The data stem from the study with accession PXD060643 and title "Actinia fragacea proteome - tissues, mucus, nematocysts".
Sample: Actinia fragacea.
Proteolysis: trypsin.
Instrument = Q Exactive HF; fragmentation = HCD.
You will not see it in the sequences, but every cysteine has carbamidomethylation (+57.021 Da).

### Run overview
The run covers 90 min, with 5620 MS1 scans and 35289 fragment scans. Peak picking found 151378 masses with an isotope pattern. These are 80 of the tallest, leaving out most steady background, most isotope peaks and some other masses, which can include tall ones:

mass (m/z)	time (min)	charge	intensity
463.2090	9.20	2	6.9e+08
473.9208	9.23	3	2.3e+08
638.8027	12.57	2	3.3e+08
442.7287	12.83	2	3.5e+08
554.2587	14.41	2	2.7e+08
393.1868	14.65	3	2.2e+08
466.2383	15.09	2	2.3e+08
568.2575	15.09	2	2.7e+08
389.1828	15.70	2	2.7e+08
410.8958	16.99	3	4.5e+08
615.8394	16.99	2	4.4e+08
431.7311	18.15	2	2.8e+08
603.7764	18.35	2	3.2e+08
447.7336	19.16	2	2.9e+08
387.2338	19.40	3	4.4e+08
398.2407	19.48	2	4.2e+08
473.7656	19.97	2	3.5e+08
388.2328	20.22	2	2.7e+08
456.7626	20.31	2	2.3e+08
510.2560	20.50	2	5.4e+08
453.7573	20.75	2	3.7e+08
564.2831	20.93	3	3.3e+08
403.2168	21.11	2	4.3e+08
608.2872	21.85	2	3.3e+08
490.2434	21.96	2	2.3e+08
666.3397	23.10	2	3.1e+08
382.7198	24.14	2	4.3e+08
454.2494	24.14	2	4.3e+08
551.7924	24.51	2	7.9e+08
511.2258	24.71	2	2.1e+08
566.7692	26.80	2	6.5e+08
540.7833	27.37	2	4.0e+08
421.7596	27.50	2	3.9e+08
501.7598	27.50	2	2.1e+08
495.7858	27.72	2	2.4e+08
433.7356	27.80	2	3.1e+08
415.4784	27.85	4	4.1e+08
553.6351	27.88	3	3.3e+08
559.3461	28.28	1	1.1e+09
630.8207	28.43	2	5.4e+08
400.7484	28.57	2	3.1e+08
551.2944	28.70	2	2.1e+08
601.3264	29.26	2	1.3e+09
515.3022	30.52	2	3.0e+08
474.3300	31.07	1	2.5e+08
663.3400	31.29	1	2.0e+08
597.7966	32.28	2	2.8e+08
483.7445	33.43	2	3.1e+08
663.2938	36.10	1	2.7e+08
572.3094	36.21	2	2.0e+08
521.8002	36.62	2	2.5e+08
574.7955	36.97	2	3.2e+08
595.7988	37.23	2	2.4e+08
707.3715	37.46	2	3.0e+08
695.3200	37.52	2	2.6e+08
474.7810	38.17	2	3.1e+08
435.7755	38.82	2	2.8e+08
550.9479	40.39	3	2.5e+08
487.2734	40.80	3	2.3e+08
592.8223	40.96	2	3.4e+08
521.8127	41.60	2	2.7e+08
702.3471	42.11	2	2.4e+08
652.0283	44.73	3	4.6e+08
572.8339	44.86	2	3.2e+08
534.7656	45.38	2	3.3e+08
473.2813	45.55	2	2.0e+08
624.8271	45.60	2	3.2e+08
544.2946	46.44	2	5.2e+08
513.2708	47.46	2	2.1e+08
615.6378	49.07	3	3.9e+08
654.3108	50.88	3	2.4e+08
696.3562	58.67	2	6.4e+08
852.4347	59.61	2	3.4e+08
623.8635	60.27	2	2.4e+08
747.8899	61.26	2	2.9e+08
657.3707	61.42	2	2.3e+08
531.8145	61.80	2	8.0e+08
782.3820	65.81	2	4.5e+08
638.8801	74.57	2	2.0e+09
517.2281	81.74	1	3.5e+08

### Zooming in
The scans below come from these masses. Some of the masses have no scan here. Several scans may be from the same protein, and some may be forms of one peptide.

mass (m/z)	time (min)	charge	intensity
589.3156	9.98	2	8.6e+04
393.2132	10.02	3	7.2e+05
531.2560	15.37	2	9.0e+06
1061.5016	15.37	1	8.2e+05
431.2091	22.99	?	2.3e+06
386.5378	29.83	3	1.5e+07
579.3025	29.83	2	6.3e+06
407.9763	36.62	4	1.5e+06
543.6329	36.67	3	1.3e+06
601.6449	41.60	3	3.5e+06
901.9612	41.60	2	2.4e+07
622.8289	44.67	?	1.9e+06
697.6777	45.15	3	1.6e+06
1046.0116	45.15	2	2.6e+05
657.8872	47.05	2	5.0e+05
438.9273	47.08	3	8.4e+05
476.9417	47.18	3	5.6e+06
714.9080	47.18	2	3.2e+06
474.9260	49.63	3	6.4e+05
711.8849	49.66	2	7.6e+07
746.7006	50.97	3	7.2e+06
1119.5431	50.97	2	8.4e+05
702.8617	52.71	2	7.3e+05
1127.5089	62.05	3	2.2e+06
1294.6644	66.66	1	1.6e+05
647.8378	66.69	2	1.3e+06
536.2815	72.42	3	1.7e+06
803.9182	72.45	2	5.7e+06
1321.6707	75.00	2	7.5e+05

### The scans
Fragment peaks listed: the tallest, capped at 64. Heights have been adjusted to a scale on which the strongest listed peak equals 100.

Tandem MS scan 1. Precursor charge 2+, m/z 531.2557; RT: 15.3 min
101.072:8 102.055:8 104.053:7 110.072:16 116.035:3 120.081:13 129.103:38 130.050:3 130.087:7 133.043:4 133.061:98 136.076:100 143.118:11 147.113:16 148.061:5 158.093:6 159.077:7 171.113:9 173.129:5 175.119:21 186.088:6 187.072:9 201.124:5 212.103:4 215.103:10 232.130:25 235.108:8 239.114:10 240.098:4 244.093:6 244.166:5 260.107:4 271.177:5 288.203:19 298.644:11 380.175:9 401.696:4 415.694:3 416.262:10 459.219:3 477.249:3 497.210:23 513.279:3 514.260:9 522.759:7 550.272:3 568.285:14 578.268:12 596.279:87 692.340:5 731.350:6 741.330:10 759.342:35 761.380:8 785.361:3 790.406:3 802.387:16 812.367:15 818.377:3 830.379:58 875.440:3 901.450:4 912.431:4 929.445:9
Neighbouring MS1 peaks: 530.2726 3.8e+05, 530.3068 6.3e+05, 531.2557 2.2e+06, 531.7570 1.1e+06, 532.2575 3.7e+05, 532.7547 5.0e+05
Candidates, best first:
1) HTGSNVYAVN | secure, 99%
Peak labels:
110.072 → imm(H)
116.035 → y1-NH3
133.061 → y1
136.076 → imm(Y)
143.118 → int AV-CO
159.077 → int TG
171.113 → int AV
215.103 → y2-NH3
232.130 → y2
235.108 → int YA
239.114 → b2
298.644 → b6 2+
380.175 → b7 2+
415.694 → b8 2+
497.210 → b5
568.285 → a6
578.268 → b6-H2O
596.279 → b6
731.350 → a7
741.330 → b7-H2O
759.342 → b7
802.387 → a8
812.367 → b8-H2O
830.379 → b8
901.450 → a9
929.445 → b9

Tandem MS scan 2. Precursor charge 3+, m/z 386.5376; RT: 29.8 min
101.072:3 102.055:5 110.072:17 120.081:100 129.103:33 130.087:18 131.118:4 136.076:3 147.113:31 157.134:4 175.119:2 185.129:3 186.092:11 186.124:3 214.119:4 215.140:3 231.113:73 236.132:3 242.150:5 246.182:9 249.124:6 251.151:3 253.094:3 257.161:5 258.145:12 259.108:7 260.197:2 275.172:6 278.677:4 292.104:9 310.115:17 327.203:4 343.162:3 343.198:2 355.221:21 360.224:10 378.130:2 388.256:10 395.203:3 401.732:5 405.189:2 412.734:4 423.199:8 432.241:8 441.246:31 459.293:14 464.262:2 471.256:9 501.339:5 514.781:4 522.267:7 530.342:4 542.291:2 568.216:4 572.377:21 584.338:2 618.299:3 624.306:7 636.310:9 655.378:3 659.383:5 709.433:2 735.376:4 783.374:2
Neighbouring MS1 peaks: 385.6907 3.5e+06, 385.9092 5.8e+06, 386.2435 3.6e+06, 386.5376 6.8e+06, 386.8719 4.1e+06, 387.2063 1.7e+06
Candidates, best first:
1) EFGDHLVNVK | secure, 99%
Peak labels:
102.055 → a1
110.072 → imm(H)
120.081 → imm(F)
129.103 → y1-H2O
130.087 → y1-NH3
147.113 → y1
186.124 → int VN-CO
214.119 → int VN
246.182 → y2
249.124 → a2
251.151 → int HL
253.094 → int DH
259.108 → b2-H2O
310.115 → int GDH
327.203 → int LVN
343.198 → y3-NH3
355.221 → y6 2+
360.224 → y3
412.734 → y7 2+
423.199 → int GDHL
432.241 → y8-H2O 2+
441.246 → y8 2+
459.293 → y4
464.262 → int HLVN
514.781 → y9 2+
568.216 → b5-H2O
572.377 → y5
709.433 → y6

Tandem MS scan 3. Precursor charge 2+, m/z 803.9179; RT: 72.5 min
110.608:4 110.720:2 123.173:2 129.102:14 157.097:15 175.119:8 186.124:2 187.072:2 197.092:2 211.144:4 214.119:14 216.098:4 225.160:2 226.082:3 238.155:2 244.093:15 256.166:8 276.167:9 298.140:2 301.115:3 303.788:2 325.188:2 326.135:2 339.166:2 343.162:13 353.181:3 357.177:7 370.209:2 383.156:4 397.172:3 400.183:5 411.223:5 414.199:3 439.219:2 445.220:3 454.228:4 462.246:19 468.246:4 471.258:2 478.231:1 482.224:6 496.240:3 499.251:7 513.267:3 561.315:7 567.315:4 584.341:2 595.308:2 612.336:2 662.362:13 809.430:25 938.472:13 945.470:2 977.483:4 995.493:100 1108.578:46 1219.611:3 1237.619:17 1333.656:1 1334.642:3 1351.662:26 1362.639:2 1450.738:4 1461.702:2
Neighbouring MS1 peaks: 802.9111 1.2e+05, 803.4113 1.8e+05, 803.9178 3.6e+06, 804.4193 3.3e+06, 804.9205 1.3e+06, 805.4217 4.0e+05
Candidates, best first:
1) GVVNELGEFTVWTR | secure, 99%
Peak labels:
129.102 → a2
157.097 → b2
175.119 → y1
186.124 → int VN-CO
187.072 → int GE
214.119 → int VN
216.098 → int NE-CO
226.082 → int NE-H2O
238.155 → b3-H2O
244.093 → int NE
256.166 → b3
276.167 → y2
339.166 → int NEL-H2O
343.162 → int VNE
353.181 → b4-NH3
357.177 → int NEL
370.209 → b4
414.199 → int NELG
445.220 → y3-NH3
462.246 → y3
471.258 → a5
482.224 → b5-NH3
499.251 → b5
561.315 → y4
584.341 → a6
595.308 → b6-NH3
612.336 → b6
662.362 → y5
809.430 → y6
938.472 → y7
945.470 → b9
977.483 → y8-H2O
995.493 → y8
1108.578 → y9
1219.611 → y10-H2O
1237.619 → y10
1333.656 → y11-H2O
1334.642 → y11-NH3
1351.662 → y11
1450.738 → y12

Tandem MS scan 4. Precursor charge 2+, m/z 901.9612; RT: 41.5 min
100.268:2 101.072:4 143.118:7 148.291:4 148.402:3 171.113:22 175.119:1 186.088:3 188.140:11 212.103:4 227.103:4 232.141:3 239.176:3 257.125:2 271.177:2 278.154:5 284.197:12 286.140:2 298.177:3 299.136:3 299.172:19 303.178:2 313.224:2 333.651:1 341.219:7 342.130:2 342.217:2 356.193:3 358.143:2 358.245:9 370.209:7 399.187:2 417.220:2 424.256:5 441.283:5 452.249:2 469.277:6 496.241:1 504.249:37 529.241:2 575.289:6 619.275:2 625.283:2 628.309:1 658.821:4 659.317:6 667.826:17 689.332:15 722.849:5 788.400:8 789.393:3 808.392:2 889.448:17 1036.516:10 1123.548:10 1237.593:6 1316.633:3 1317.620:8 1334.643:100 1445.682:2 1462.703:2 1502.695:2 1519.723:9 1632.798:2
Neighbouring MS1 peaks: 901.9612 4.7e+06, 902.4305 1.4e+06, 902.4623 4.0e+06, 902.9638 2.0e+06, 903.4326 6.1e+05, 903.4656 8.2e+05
Candidates, best first:
1) AVLGQPNSFTVNASNAGR | secure, 99%
Peak labels:
101.072 → imm(Q)
143.118 → a2
171.113 → b2
175.119 → y1
186.088 → int GQ
212.103 → int PN
232.141 → y2
284.197 → b3
299.136 → int PNS
299.172 → int LGQ
303.178 → y3
313.224 → a4
341.219 → b4
417.220 → y4
441.283 → a5
452.249 → b5-NH3
469.277 → b5
504.249 → y5
575.289 → y6
658.821 → y13-H2O 2+
659.317 → y13-NH3 2+
667.826 → y13 2+
689.332 → y7
722.849 → y14-H2O 2+
788.400 → y8
808.392 → y16-NH3 2+
889.448 → y9
1036.516 → y10
1123.548 → y11
1237.593 → y12
1316.633 → y13-H2O
1317.620 → y13-NH3
1334.643 → y13
1445.682 → y14-NH3
1462.703 → y14
1502.695 → y15-NH3
1519.723 → y15
1632.798 → y16

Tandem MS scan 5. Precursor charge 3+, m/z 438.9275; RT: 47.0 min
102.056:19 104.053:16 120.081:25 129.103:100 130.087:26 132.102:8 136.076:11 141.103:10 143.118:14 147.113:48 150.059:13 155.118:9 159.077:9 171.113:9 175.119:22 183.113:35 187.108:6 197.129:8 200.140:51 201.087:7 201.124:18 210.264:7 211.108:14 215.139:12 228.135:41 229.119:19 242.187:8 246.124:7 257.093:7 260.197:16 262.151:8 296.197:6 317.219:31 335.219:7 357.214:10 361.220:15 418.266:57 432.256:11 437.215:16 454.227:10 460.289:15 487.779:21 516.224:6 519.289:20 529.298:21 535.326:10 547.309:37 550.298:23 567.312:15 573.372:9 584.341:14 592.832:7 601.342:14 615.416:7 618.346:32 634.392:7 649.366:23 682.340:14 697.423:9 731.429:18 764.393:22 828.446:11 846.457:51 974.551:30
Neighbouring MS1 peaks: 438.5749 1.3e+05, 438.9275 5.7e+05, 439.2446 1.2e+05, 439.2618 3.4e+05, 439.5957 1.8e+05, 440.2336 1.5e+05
Candidates, best first:
1) LNIKDLAETGLK | secure, 99%
Peak labels:
102.056 → imm(E)
129.103 → y1-H2O
130.087 → y1-NH3
143.118 → int GL-CO
147.113 → y1
159.077 → int TG
171.113 → int GL
200.140 → a2
201.087 → int AE
201.124 → y4-NH3 2+
211.108 → b2-NH3
228.135 → b2
229.119 → int DL
242.187 → y2-H2O
260.197 → y2
317.219 → y3
357.214 → y7-H2O 2+
418.266 → y4
487.779 → y9 2+
519.289 → b10-H2O 2+
529.298 → y5-H2O
547.309 → y5
567.312 → b5-NH3
584.341 → b5
592.832 → y11-NH3 2+
601.342 → y11 2+
618.346 → y6
697.423 → b6
731.429 → y7
828.446 → y8-H2O
846.457 → y8
974.551 → y9

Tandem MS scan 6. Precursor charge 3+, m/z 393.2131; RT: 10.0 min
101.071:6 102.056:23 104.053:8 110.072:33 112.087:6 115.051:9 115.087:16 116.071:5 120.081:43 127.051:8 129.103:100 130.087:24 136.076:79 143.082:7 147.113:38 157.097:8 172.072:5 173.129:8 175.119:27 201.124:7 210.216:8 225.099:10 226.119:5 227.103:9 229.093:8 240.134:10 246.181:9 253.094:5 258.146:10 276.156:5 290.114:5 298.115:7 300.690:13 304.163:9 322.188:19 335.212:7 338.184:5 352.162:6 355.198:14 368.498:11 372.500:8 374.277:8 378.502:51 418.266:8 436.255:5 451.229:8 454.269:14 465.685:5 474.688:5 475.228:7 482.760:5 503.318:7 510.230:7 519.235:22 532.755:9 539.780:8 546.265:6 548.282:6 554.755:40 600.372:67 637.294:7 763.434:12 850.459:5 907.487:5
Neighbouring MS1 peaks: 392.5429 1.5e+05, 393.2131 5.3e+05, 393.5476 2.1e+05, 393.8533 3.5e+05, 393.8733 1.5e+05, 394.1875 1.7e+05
Candidates, best first:
1) VGGGGSYPEKVK | secure, 99%
Peak labels:
102.056 → imm(E)
115.051 → int GG
129.103 → a2
130.087 → y1-NH3
136.076 → imm(Y)
147.113 → y1
157.097 → b2
172.072 → int GGG
227.103 → int PE
229.093 → int GGGG
240.134 → int EK-H2O
246.181 → y2
258.146 → int EK
300.690 → y5 2+
355.198 → int PEK
374.277 → y3
454.269 → int PEKV
482.760 → y9 2+
503.318 → y4
539.780 → y11 2+
600.372 → y5
763.434 → y6
850.459 → y7
907.487 → y8

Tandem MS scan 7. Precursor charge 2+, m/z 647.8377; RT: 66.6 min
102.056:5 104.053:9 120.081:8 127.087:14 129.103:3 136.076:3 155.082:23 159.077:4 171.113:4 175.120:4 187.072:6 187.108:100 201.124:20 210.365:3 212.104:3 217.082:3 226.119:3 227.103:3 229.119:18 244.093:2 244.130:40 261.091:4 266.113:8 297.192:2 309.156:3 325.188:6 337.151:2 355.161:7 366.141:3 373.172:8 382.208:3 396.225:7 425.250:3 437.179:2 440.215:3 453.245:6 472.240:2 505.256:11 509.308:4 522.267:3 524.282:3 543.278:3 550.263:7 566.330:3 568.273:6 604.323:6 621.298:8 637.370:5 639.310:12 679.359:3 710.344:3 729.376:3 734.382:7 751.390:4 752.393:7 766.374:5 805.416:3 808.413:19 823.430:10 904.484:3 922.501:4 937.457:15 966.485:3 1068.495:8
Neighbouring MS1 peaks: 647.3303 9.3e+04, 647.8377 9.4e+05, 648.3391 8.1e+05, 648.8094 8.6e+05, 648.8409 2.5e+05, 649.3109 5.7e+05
Candidates, best first:
1) DAGPGGLAIAVEGPA | secure, 99%
Peak labels:
102.056 → imm(E)
127.087 → int GP-CO
155.082 → int GP
159.077 → a2
171.113 → int GL
187.072 → b2
187.108 → y2
201.124 → int VE-CO
212.104 → int GPG
226.119 → y3-H2O
229.119 → int VE
244.093 → b3
244.130 → y3
325.188 → int PGGL
355.161 → y4-H2O
373.172 → y4
396.225 → int PGGLA
437.179 → b6-H2O
472.240 → y5
509.308 → int PGGLAI
543.278 → y6
550.263 → b7-H2O
568.273 → b7
621.298 → b8-H2O
639.310 → b8
734.382 → b9-H2O
752.393 → b9
805.416 → b10-H2O
823.430 → b10
904.484 → b11-H2O
922.501 → b11

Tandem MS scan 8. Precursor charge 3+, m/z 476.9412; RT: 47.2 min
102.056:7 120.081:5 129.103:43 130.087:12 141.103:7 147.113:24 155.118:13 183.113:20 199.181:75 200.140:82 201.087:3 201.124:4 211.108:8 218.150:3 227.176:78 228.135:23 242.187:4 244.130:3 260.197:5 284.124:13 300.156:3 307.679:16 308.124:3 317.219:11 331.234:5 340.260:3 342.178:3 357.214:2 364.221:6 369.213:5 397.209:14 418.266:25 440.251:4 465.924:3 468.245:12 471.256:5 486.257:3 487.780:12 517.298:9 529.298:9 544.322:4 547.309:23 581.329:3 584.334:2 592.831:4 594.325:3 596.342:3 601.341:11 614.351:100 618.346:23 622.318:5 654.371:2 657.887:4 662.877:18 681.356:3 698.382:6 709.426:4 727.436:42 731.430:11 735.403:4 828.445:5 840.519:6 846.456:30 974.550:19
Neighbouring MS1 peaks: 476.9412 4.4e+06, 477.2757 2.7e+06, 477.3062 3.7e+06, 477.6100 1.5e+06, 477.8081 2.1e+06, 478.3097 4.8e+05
Against scan 5, this peptide measures about 114.04 Da heavier. Shared peaks include that scan's y4, y5, y6, y7, y8, y9, y9 2+ and y11 2+. Moved by the same mass: scan 5's b2 to 342.178 (b3 here), b5 to 698.382 (b6 here).
Candidates, best first:
1) NLNIKDLAETGLK | secure, 99%
Peak labels:
102.056 → imm(E)
129.103 → y1-H2O
130.087 → y1-NH3
147.113 → y1
200.140 → a2
201.087 → int AE
201.124 → y4-NH3 2+
211.108 → b2-NH3
228.135 → b2
242.187 → y2-H2O
244.130 → int KD
260.197 → y2
300.156 → int DLA
317.219 → y3
342.178 → b3
357.214 → y7-H2O 2+
418.266 → y4
471.256 → int NIKD
487.780 → y9 2+
529.298 → y5-H2O
544.322 → y10 2+
547.309 → y5
592.831 → y11-NH3 2+
601.341 → y11 2+
618.346 → y6
657.887 → y12 2+
681.356 → b6-NH3
698.382 → b6
731.430 → y7
828.445 → y8-H2O
846.456 → y8
974.550 → y9

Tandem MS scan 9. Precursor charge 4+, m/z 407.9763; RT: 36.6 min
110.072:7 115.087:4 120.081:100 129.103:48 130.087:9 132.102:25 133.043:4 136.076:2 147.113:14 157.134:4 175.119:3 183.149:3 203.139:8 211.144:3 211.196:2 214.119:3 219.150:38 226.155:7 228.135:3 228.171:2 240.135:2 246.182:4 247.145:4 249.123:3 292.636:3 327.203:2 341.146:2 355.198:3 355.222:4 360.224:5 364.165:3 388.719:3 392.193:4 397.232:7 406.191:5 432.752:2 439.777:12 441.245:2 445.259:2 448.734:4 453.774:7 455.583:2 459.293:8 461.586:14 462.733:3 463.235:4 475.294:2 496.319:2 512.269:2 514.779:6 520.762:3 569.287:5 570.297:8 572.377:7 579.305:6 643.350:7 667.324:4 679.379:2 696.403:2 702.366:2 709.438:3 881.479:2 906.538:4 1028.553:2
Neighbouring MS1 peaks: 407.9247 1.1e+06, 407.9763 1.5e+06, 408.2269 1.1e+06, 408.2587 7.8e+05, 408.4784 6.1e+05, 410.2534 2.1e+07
Relative to scan 2, the neutral mass is about 471.29 Da heavier. Shared peaks include that scan's y2, y3, y4, y5, y6, y6 2+, y8 2+ and y9 2+.
Candidates, best first:
1) FVPKEFGDHLVNVK | secure, 99%
Peak labels:
110.072 → imm(H)
120.081 → imm(F)
129.103 → y1-H2O
130.087 → y1-NH3
147.113 → y1
214.119 → int VN
219.150 → a2
226.155 → int PK
228.135 → b4-NH3 2+
228.171 → y2-H2O
246.182 → y2
247.145 → b2
327.203 → int LVN
355.198 → int PKE
355.222 → y6 2+
360.224 → y3
441.245 → y8 2+
459.293 → y4
461.586 → y12 3+
514.779 → y9 2+
570.297 → y10-H2O 2+
572.377 → y5
579.305 → y10 2+
643.350 → y11 2+
709.438 → y6
881.479 → y8
1028.553 → y9

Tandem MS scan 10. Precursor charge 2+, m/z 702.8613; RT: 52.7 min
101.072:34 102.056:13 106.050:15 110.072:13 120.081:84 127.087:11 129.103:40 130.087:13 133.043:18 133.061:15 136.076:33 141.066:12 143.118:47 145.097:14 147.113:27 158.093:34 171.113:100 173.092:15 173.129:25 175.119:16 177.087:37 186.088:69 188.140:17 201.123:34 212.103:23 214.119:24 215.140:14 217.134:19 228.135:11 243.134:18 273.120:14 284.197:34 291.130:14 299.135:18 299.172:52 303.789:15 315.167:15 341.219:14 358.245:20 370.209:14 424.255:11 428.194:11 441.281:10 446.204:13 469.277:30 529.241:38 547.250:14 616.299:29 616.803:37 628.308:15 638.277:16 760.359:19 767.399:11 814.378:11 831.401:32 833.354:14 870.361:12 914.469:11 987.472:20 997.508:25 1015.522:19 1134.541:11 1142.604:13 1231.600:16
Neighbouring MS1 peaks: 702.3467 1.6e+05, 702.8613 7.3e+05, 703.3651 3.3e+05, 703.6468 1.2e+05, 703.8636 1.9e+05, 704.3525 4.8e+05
Against scan 4, the neutral mass is about 398.20 Da lighter. Recurring here: scan 4's b2, b3, b4 and b5. Shifted by that mass: scan 4's y5 to 106.050 (y1 here), y6 to 177.087 (y2 here), y7 to 291.130 (y3 here).
Candidates, best first:
1) AVLGQPNSFTVNAS | secure, 99%
Peak labels:
101.072 → imm(Q)
106.050 → y1
120.081 → imm(F)
143.118 → a2
171.113 → b2
177.087 → y2
273.120 → y3-H2O
284.197 → b3
291.130 → y3
299.135 → int PNS
299.172 → int LGQ
315.167 → int TVN
341.219 → b4
441.281 → a5
446.204 → int PNSF
469.277 → b5
547.250 → int PNSFT
767.399 → b8
914.469 → b9
997.508 → b10-H2O
1015.522 → b10

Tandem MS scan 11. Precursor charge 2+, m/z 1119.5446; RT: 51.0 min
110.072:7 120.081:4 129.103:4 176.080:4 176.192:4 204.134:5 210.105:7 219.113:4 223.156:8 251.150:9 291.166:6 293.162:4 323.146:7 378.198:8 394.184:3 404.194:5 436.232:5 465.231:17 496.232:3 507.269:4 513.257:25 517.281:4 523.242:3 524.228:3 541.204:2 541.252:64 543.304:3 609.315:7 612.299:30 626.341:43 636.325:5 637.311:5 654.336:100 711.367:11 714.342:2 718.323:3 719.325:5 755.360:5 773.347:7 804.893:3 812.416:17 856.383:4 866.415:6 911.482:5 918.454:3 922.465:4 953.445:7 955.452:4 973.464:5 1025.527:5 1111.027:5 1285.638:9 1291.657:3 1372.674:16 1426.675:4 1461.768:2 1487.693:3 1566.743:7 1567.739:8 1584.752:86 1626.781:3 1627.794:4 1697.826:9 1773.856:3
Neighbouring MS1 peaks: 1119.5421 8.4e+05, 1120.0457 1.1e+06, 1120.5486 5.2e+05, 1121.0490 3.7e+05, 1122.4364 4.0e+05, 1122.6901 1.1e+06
Candidates, best first:
1) FAGQHIPDSPYNVTVFSSSGK | secure, 99%
Peak labels:
110.072 → imm(H)
120.081 → imm(F)
129.103 → y1-H2O
204.134 → y2
219.113 → b2
223.156 → int HI-CO
251.150 → int HI
291.166 → y3
323.146 → int GQH
378.198 → y4
394.184 → int AGQH
404.194 → b4
436.232 → int GQHI
465.231 → y5
513.257 → a5
523.242 → b5-H2O
524.228 → b5-NH3
541.252 → b5
612.299 → y6
626.341 → a6
636.325 → b6-H2O
637.311 → b6-NH3
654.336 → b6
711.367 → y7
755.360 → b14-H2O 2+
804.893 → b15-H2O 2+
812.416 → y8
866.415 → b8
911.482 → y9
953.445 → b9
973.464 → y18-NH3 2+
1025.527 → y10
1111.027 → parent-NH3 2+
1285.638 → y12
1372.674 → y13
1426.675 → b13
1487.693 → y14
1566.743 → y15-H2O
1567.739 → y15-NH3
1584.752 → y15
1626.781 → b15
1627.794 → b15 isotope
1697.826 → y16
1773.856 → b16

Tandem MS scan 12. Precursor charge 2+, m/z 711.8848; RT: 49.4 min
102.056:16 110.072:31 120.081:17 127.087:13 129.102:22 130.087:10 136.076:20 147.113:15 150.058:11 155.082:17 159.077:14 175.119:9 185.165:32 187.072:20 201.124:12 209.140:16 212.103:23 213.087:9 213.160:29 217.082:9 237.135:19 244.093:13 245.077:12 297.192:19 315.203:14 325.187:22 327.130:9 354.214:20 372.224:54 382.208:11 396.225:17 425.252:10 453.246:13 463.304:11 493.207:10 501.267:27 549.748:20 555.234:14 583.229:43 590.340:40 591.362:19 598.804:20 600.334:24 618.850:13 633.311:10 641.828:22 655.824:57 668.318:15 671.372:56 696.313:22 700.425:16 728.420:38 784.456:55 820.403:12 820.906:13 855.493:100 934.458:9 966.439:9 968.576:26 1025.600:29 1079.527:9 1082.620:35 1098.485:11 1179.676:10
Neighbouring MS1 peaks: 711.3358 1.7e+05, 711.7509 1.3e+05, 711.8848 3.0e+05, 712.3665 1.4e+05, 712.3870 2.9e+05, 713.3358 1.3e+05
Compared with scan 7, this peptide measures about 128.09 Da heavier. The peaks in common include scan 7's b2 and b3. Moved by the same mass: scan 7's y2 to 315.203 (y3 here), y3 to 372.224 (y4 here), y4 to 501.267 (y5 here), y5 to 600.334 (y6 here), y6 to 671.372 (y7 here).
Candidates, best first:
1) DAGPGGLAIAVEGPAK | secure, 99%
Peak labels:
102.056 → imm(E)
127.087 → int GP-CO
129.102 → y1-H2O
130.087 → y1-NH3
147.113 → y1
155.082 → int GP
159.077 → a2
187.072 → b2
201.124 → y2-NH3
212.103 → int GPG
244.093 → b3
297.192 → y3-H2O
315.203 → y3
325.187 → int PGGL
354.214 → y4-H2O
372.224 → y4
396.225 → int PGGLA
501.267 → y5
590.340 → y13 2+
600.334 → y6
618.850 → y14 2+
671.372 → y7
784.456 → y8
855.493 → y9
968.576 → y10
1025.600 → y11
1082.620 → y12
1179.676 → y13

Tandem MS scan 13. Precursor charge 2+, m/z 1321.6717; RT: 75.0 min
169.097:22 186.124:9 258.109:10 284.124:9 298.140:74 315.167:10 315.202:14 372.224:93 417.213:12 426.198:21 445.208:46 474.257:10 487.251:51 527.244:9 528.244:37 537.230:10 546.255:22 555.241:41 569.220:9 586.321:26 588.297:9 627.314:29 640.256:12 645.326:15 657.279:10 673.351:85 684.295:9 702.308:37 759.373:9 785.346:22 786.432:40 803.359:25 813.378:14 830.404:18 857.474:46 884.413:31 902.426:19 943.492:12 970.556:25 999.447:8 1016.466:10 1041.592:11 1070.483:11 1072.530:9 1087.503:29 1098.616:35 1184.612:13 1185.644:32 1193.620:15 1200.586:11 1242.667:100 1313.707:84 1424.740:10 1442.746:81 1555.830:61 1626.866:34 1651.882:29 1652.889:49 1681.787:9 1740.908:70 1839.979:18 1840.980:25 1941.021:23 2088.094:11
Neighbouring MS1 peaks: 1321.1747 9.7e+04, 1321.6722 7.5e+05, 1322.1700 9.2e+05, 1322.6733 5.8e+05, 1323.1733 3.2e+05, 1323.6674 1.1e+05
Candidates, best first:
1) AGEPAEFTVNALEAGSGALALSVDGPAK | secure, 99%
Peak labels:
169.097 → int PA
258.109 → b3
284.124 → int GEP
298.140 → int EPA
315.167 → int TVN
315.202 → y3
372.224 → y4
426.198 → b5
445.208 → int PAEF
487.251 → y5
527.244 → a6
537.230 → b6-H2O
546.255 → int PAEFT
555.241 → b6
586.321 → y6
645.326 → int PAEFTV
673.351 → y7
684.295 → b7-H2O
702.308 → b7
785.346 → b8-H2O
786.432 → y8
803.359 → b8
857.474 → y9
884.413 → b9-H2O
902.426 → b9
970.556 → y10
999.447 → b10-NH3
1016.466 → b10
1041.592 → y11
1070.483 → b11-NH3
1087.503 → b11
1098.616 → y12
1184.612 → y25-NH3 2+
1185.644 → y13
1200.586 → b12
1242.667 → y14
1313.707 → y15
1424.740 → y16-H2O
1442.746 → y16
1555.830 → y17
1626.866 → y18
1740.908 → y19
1839.979 → y20
1840.980 → y20 isotope
1941.021 → y21
2088.094 → y22

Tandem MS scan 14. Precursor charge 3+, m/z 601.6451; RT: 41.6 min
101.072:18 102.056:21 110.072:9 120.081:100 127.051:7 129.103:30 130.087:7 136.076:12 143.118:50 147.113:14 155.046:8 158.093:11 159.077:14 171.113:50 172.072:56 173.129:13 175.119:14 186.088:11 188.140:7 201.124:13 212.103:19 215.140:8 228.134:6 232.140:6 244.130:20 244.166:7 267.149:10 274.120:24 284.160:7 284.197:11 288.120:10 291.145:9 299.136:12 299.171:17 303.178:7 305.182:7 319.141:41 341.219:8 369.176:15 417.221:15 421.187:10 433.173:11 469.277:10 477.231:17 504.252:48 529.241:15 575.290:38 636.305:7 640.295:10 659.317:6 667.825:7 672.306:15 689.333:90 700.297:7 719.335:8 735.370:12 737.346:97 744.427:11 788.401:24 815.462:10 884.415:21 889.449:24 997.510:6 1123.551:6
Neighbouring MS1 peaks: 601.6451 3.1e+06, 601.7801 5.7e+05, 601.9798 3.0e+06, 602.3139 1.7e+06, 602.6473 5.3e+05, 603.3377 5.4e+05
The same neutral mass as scan 4, at another charge and at about the same time. The peaks in common include that scan's y4, y5, y6, y7, y8, y9, y11 and y13 2+.
Candidates, best first:
1) AVLGQPNSFTVNASNAGR | secure, 99%
Peak labels:
101.072 → imm(Q)
120.081 → imm(F)
143.118 → a2
158.093 → y1-NH3
159.077 → int AS
171.113 → b2
173.129 → int TV-CO
175.119 → y1
186.088 → int GQ
201.124 → int TV
212.103 → int PN
232.140 → y2
284.197 → b3
299.136 → int PNS
299.171 → int LGQ
303.178 → y3
341.219 → b4
417.221 → y4
469.277 → b5
504.252 → y5
575.290 → y6
659.317 → y13-NH3 2+
667.825 → y13 2+
672.306 → y7-NH3
689.333 → y7
788.401 → y8
889.449 → y9
997.510 → b10-H2O
1123.551 → y11

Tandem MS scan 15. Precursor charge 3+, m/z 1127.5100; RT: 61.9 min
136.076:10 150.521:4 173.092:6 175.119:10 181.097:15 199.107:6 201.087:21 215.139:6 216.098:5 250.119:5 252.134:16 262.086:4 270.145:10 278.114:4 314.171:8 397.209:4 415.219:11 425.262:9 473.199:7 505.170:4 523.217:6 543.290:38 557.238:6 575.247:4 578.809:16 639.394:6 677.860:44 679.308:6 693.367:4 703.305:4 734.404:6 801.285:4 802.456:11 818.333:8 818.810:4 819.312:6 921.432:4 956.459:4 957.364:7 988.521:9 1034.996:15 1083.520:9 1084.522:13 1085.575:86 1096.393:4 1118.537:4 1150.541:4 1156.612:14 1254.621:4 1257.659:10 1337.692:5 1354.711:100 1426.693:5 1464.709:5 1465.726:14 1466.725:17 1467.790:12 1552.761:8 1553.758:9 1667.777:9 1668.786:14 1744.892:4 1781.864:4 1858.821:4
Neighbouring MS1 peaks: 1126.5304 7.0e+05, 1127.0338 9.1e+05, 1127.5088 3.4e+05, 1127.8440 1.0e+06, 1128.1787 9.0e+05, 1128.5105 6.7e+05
Candidates, best first:
1) AEITCQDN[Deamidated]GDGSCNINYLPTAPGEYTIHIR | favoured, 75%
2) AEITCQDNGDGSCN[Deamidated]INYLPTAPGEYTIHIR | outside chance, 10%
3) other | outside chance, 15%
Positional isomers that this scan does not fully resolve.
Peak labels (first sequence):
136.076 → imm(Y)
173.092 → a2
175.119 → y1
181.097 → int PT-H2O
199.107 → int PT
201.087 → b2
215.139 → int IT
250.119 → int NY-CO
252.134 → int PTA-H2O
262.086 → int TC
270.145 → int PTA
278.114 → int NY
314.171 → b3
397.209 → b4-H2O
415.219 → b4
425.262 → y3
505.170 → int TCQD
543.290 → y9 2+
557.238 → b5-H2O
575.247 → b5
578.809 → y10 2+
639.394 → y5
677.860 → y12 2+
703.305 → b6
734.404 → y13 2+
802.456 → y6
818.333 → b7
988.521 → y8
1085.575 → y9
1156.612 → y10
1257.659 → y11
1337.692 → y12-NH3
1354.711 → y12
1467.790 → y13
1744.892 → y15

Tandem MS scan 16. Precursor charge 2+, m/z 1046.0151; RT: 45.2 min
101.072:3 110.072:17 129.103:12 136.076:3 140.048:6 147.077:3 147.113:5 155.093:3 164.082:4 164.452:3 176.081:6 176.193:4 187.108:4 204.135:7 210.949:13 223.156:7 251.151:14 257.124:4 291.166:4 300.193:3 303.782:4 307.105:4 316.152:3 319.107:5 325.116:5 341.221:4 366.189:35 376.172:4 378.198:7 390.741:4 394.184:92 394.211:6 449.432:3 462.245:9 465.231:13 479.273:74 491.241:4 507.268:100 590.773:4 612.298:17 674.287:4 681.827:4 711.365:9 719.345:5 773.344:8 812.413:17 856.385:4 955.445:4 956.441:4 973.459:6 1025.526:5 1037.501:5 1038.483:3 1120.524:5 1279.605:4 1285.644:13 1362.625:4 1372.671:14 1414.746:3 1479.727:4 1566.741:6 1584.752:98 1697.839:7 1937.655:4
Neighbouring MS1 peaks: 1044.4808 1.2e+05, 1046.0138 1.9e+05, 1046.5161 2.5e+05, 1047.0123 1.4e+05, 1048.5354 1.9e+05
Relative to scan 11, the neutral mass is about 147.06 Da lighter. Recurring here: that scan's y6, y7, y8, y10, y12, y13, y15 and y16. Shifted by that mass: scan 11's b5 to 394.184 (b4 here), b6 to 507.268 (b5 here), b8 to 719.345 (b7 here), b13 to 1279.605 (b12 here), b15 to 1479.727 (b14 here).
Candidates, best first:
1) AGQHIPDSPYNVTVFSSSGK | secure, 99%
Peak labels:
101.072 → a2
110.072 → imm(H)
129.103 → y1-H2O
136.076 → imm(Y)
147.113 → y1
187.108 → y2-NH3
204.135 → y2
223.156 → int HI-CO
251.151 → int HI
257.124 → b3
291.166 → y3
300.193 → int VTV
366.189 → a4
376.172 → b4-H2O
378.198 → y4
394.184 → b4
465.231 → y5
479.273 → a5
507.268 → b5
590.773 → b11 2+
612.298 → y6
681.827 → b13-H2O 2+
711.365 → y7
719.345 → b7
812.413 → y8
973.459 → y18-NH3 2+
1025.526 → y10
1037.501 → parent-NH3 2+
1279.605 → b12
1285.644 → y12
1372.671 → y13
1479.727 → b14
1566.741 → y15-H2O
1584.752 → y15
1697.839 → y16

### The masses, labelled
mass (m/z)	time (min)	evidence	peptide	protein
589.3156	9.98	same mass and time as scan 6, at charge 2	VGGGGSYPEKVK	Filamin-A-like (A0A6P8IWE9)
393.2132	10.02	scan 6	VGGGGSYPEKVK	Filamin-A-like (A0A6P8IWE9)
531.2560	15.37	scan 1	HTGSNVYAVN	Filamin-A-like (A0A6P8IWE9)
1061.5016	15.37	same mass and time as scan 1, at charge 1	HTGSNVYAVN	Filamin-A-like (A0A6P8IWE9)
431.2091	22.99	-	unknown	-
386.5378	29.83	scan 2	EFGDHLVNVK	Filamin-A-like (A0A6P8IWE9)
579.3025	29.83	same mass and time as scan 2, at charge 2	EFGDHLVNVK	Filamin-A-like (A0A6P8IWE9)
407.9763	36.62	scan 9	FVPKEFGDHLVNVK	Filamin-A-like (A0A6P8IWE9)
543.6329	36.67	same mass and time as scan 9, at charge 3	FVPKEFGDHLVNVK	Filamin-A-like (A0A6P8IWE9)
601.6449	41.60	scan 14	AVLGQPNSFTVNASNAGR	Filamin-A-like (A0A6P8IWE9)
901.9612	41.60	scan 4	AVLGQPNSFTVNASNAGR	Filamin-A-like (A0A6P8IWE9)
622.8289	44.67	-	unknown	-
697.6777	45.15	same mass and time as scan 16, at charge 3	AGQHIPDSPYNVTVFSSSGK	Filamin-A-like (A0A6P8IWE9)
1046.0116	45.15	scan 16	AGQHIPDSPYNVTVFSSSGK	Filamin-A-like (A0A6P8IWE9)
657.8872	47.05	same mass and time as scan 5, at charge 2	LNIKDLAETGLK	Filamin-A-like (A0A6P8IWE9)
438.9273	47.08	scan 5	LNIKDLAETGLK	Filamin-A-like (A0A6P8IWE9)
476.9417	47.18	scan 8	NLNIKDLAETGLK	Filamin-A-like (A0A6P8IWE9)
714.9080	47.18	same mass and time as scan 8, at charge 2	NLNIKDLAETGLK	Filamin-A-like (A0A6P8IWE9)
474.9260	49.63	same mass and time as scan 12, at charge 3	DAGPGGLAIAVEGPAK	Filamin-A-like (A0A6P8IWE9)
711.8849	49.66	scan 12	DAGPGGLAIAVEGPAK	Filamin-A-like (A0A6P8IWE9)
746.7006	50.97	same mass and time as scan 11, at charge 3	FAGQHIPDSPYNVTVFSSSGK	Filamin-A-like (A0A6P8IWE9)
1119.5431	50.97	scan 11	FAGQHIPDSPYNVTVFSSSGK	Filamin-A-like (A0A6P8IWE9)
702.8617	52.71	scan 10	AVLGQPNSFTVNAS	Filamin-A-like (A0A6P8IWE9)
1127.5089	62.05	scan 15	AEITCQDN[Deamidated]GDGSCNINYLPTAPGEYTIHIR (site uncertain)	Filamin-A-like (A0A6P8IWE9)
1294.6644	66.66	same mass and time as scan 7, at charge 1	DAGPGGLAIAVEGPA	Filamin-A-like (A0A6P8IWE9)
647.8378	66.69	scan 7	DAGPGGLAIAVEGPA	Filamin-A-like (A0A6P8IWE9)
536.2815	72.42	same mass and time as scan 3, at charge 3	GVVNELGEFTVWTR	Filamin-A-like (A0A6P8IWE9)
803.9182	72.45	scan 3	GVVNELGEFTVWTR	Filamin-A-like (A0A6P8IWE9)
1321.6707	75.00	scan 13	AGEPAEFTVNALEAGSGALALSVDGPAK	Filamin-A-like (A0A6P8IWE9)

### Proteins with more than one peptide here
- Scans 1, 2, 3, 4, 5, 6, 7, 8, 9, 10, 11, 12, 13, 14, 15 and 16: 15 peptides of Filamin-A-like (LOC116305872, A0A6P8IWE9, Actinia tenebrosa). These scans cover residues 2555-2614, 2639-2651, 2697-2710, 2725-2736, 2747-2774, 2805-2825, 2847-2864 and 2885-2894 of its 2923 residues.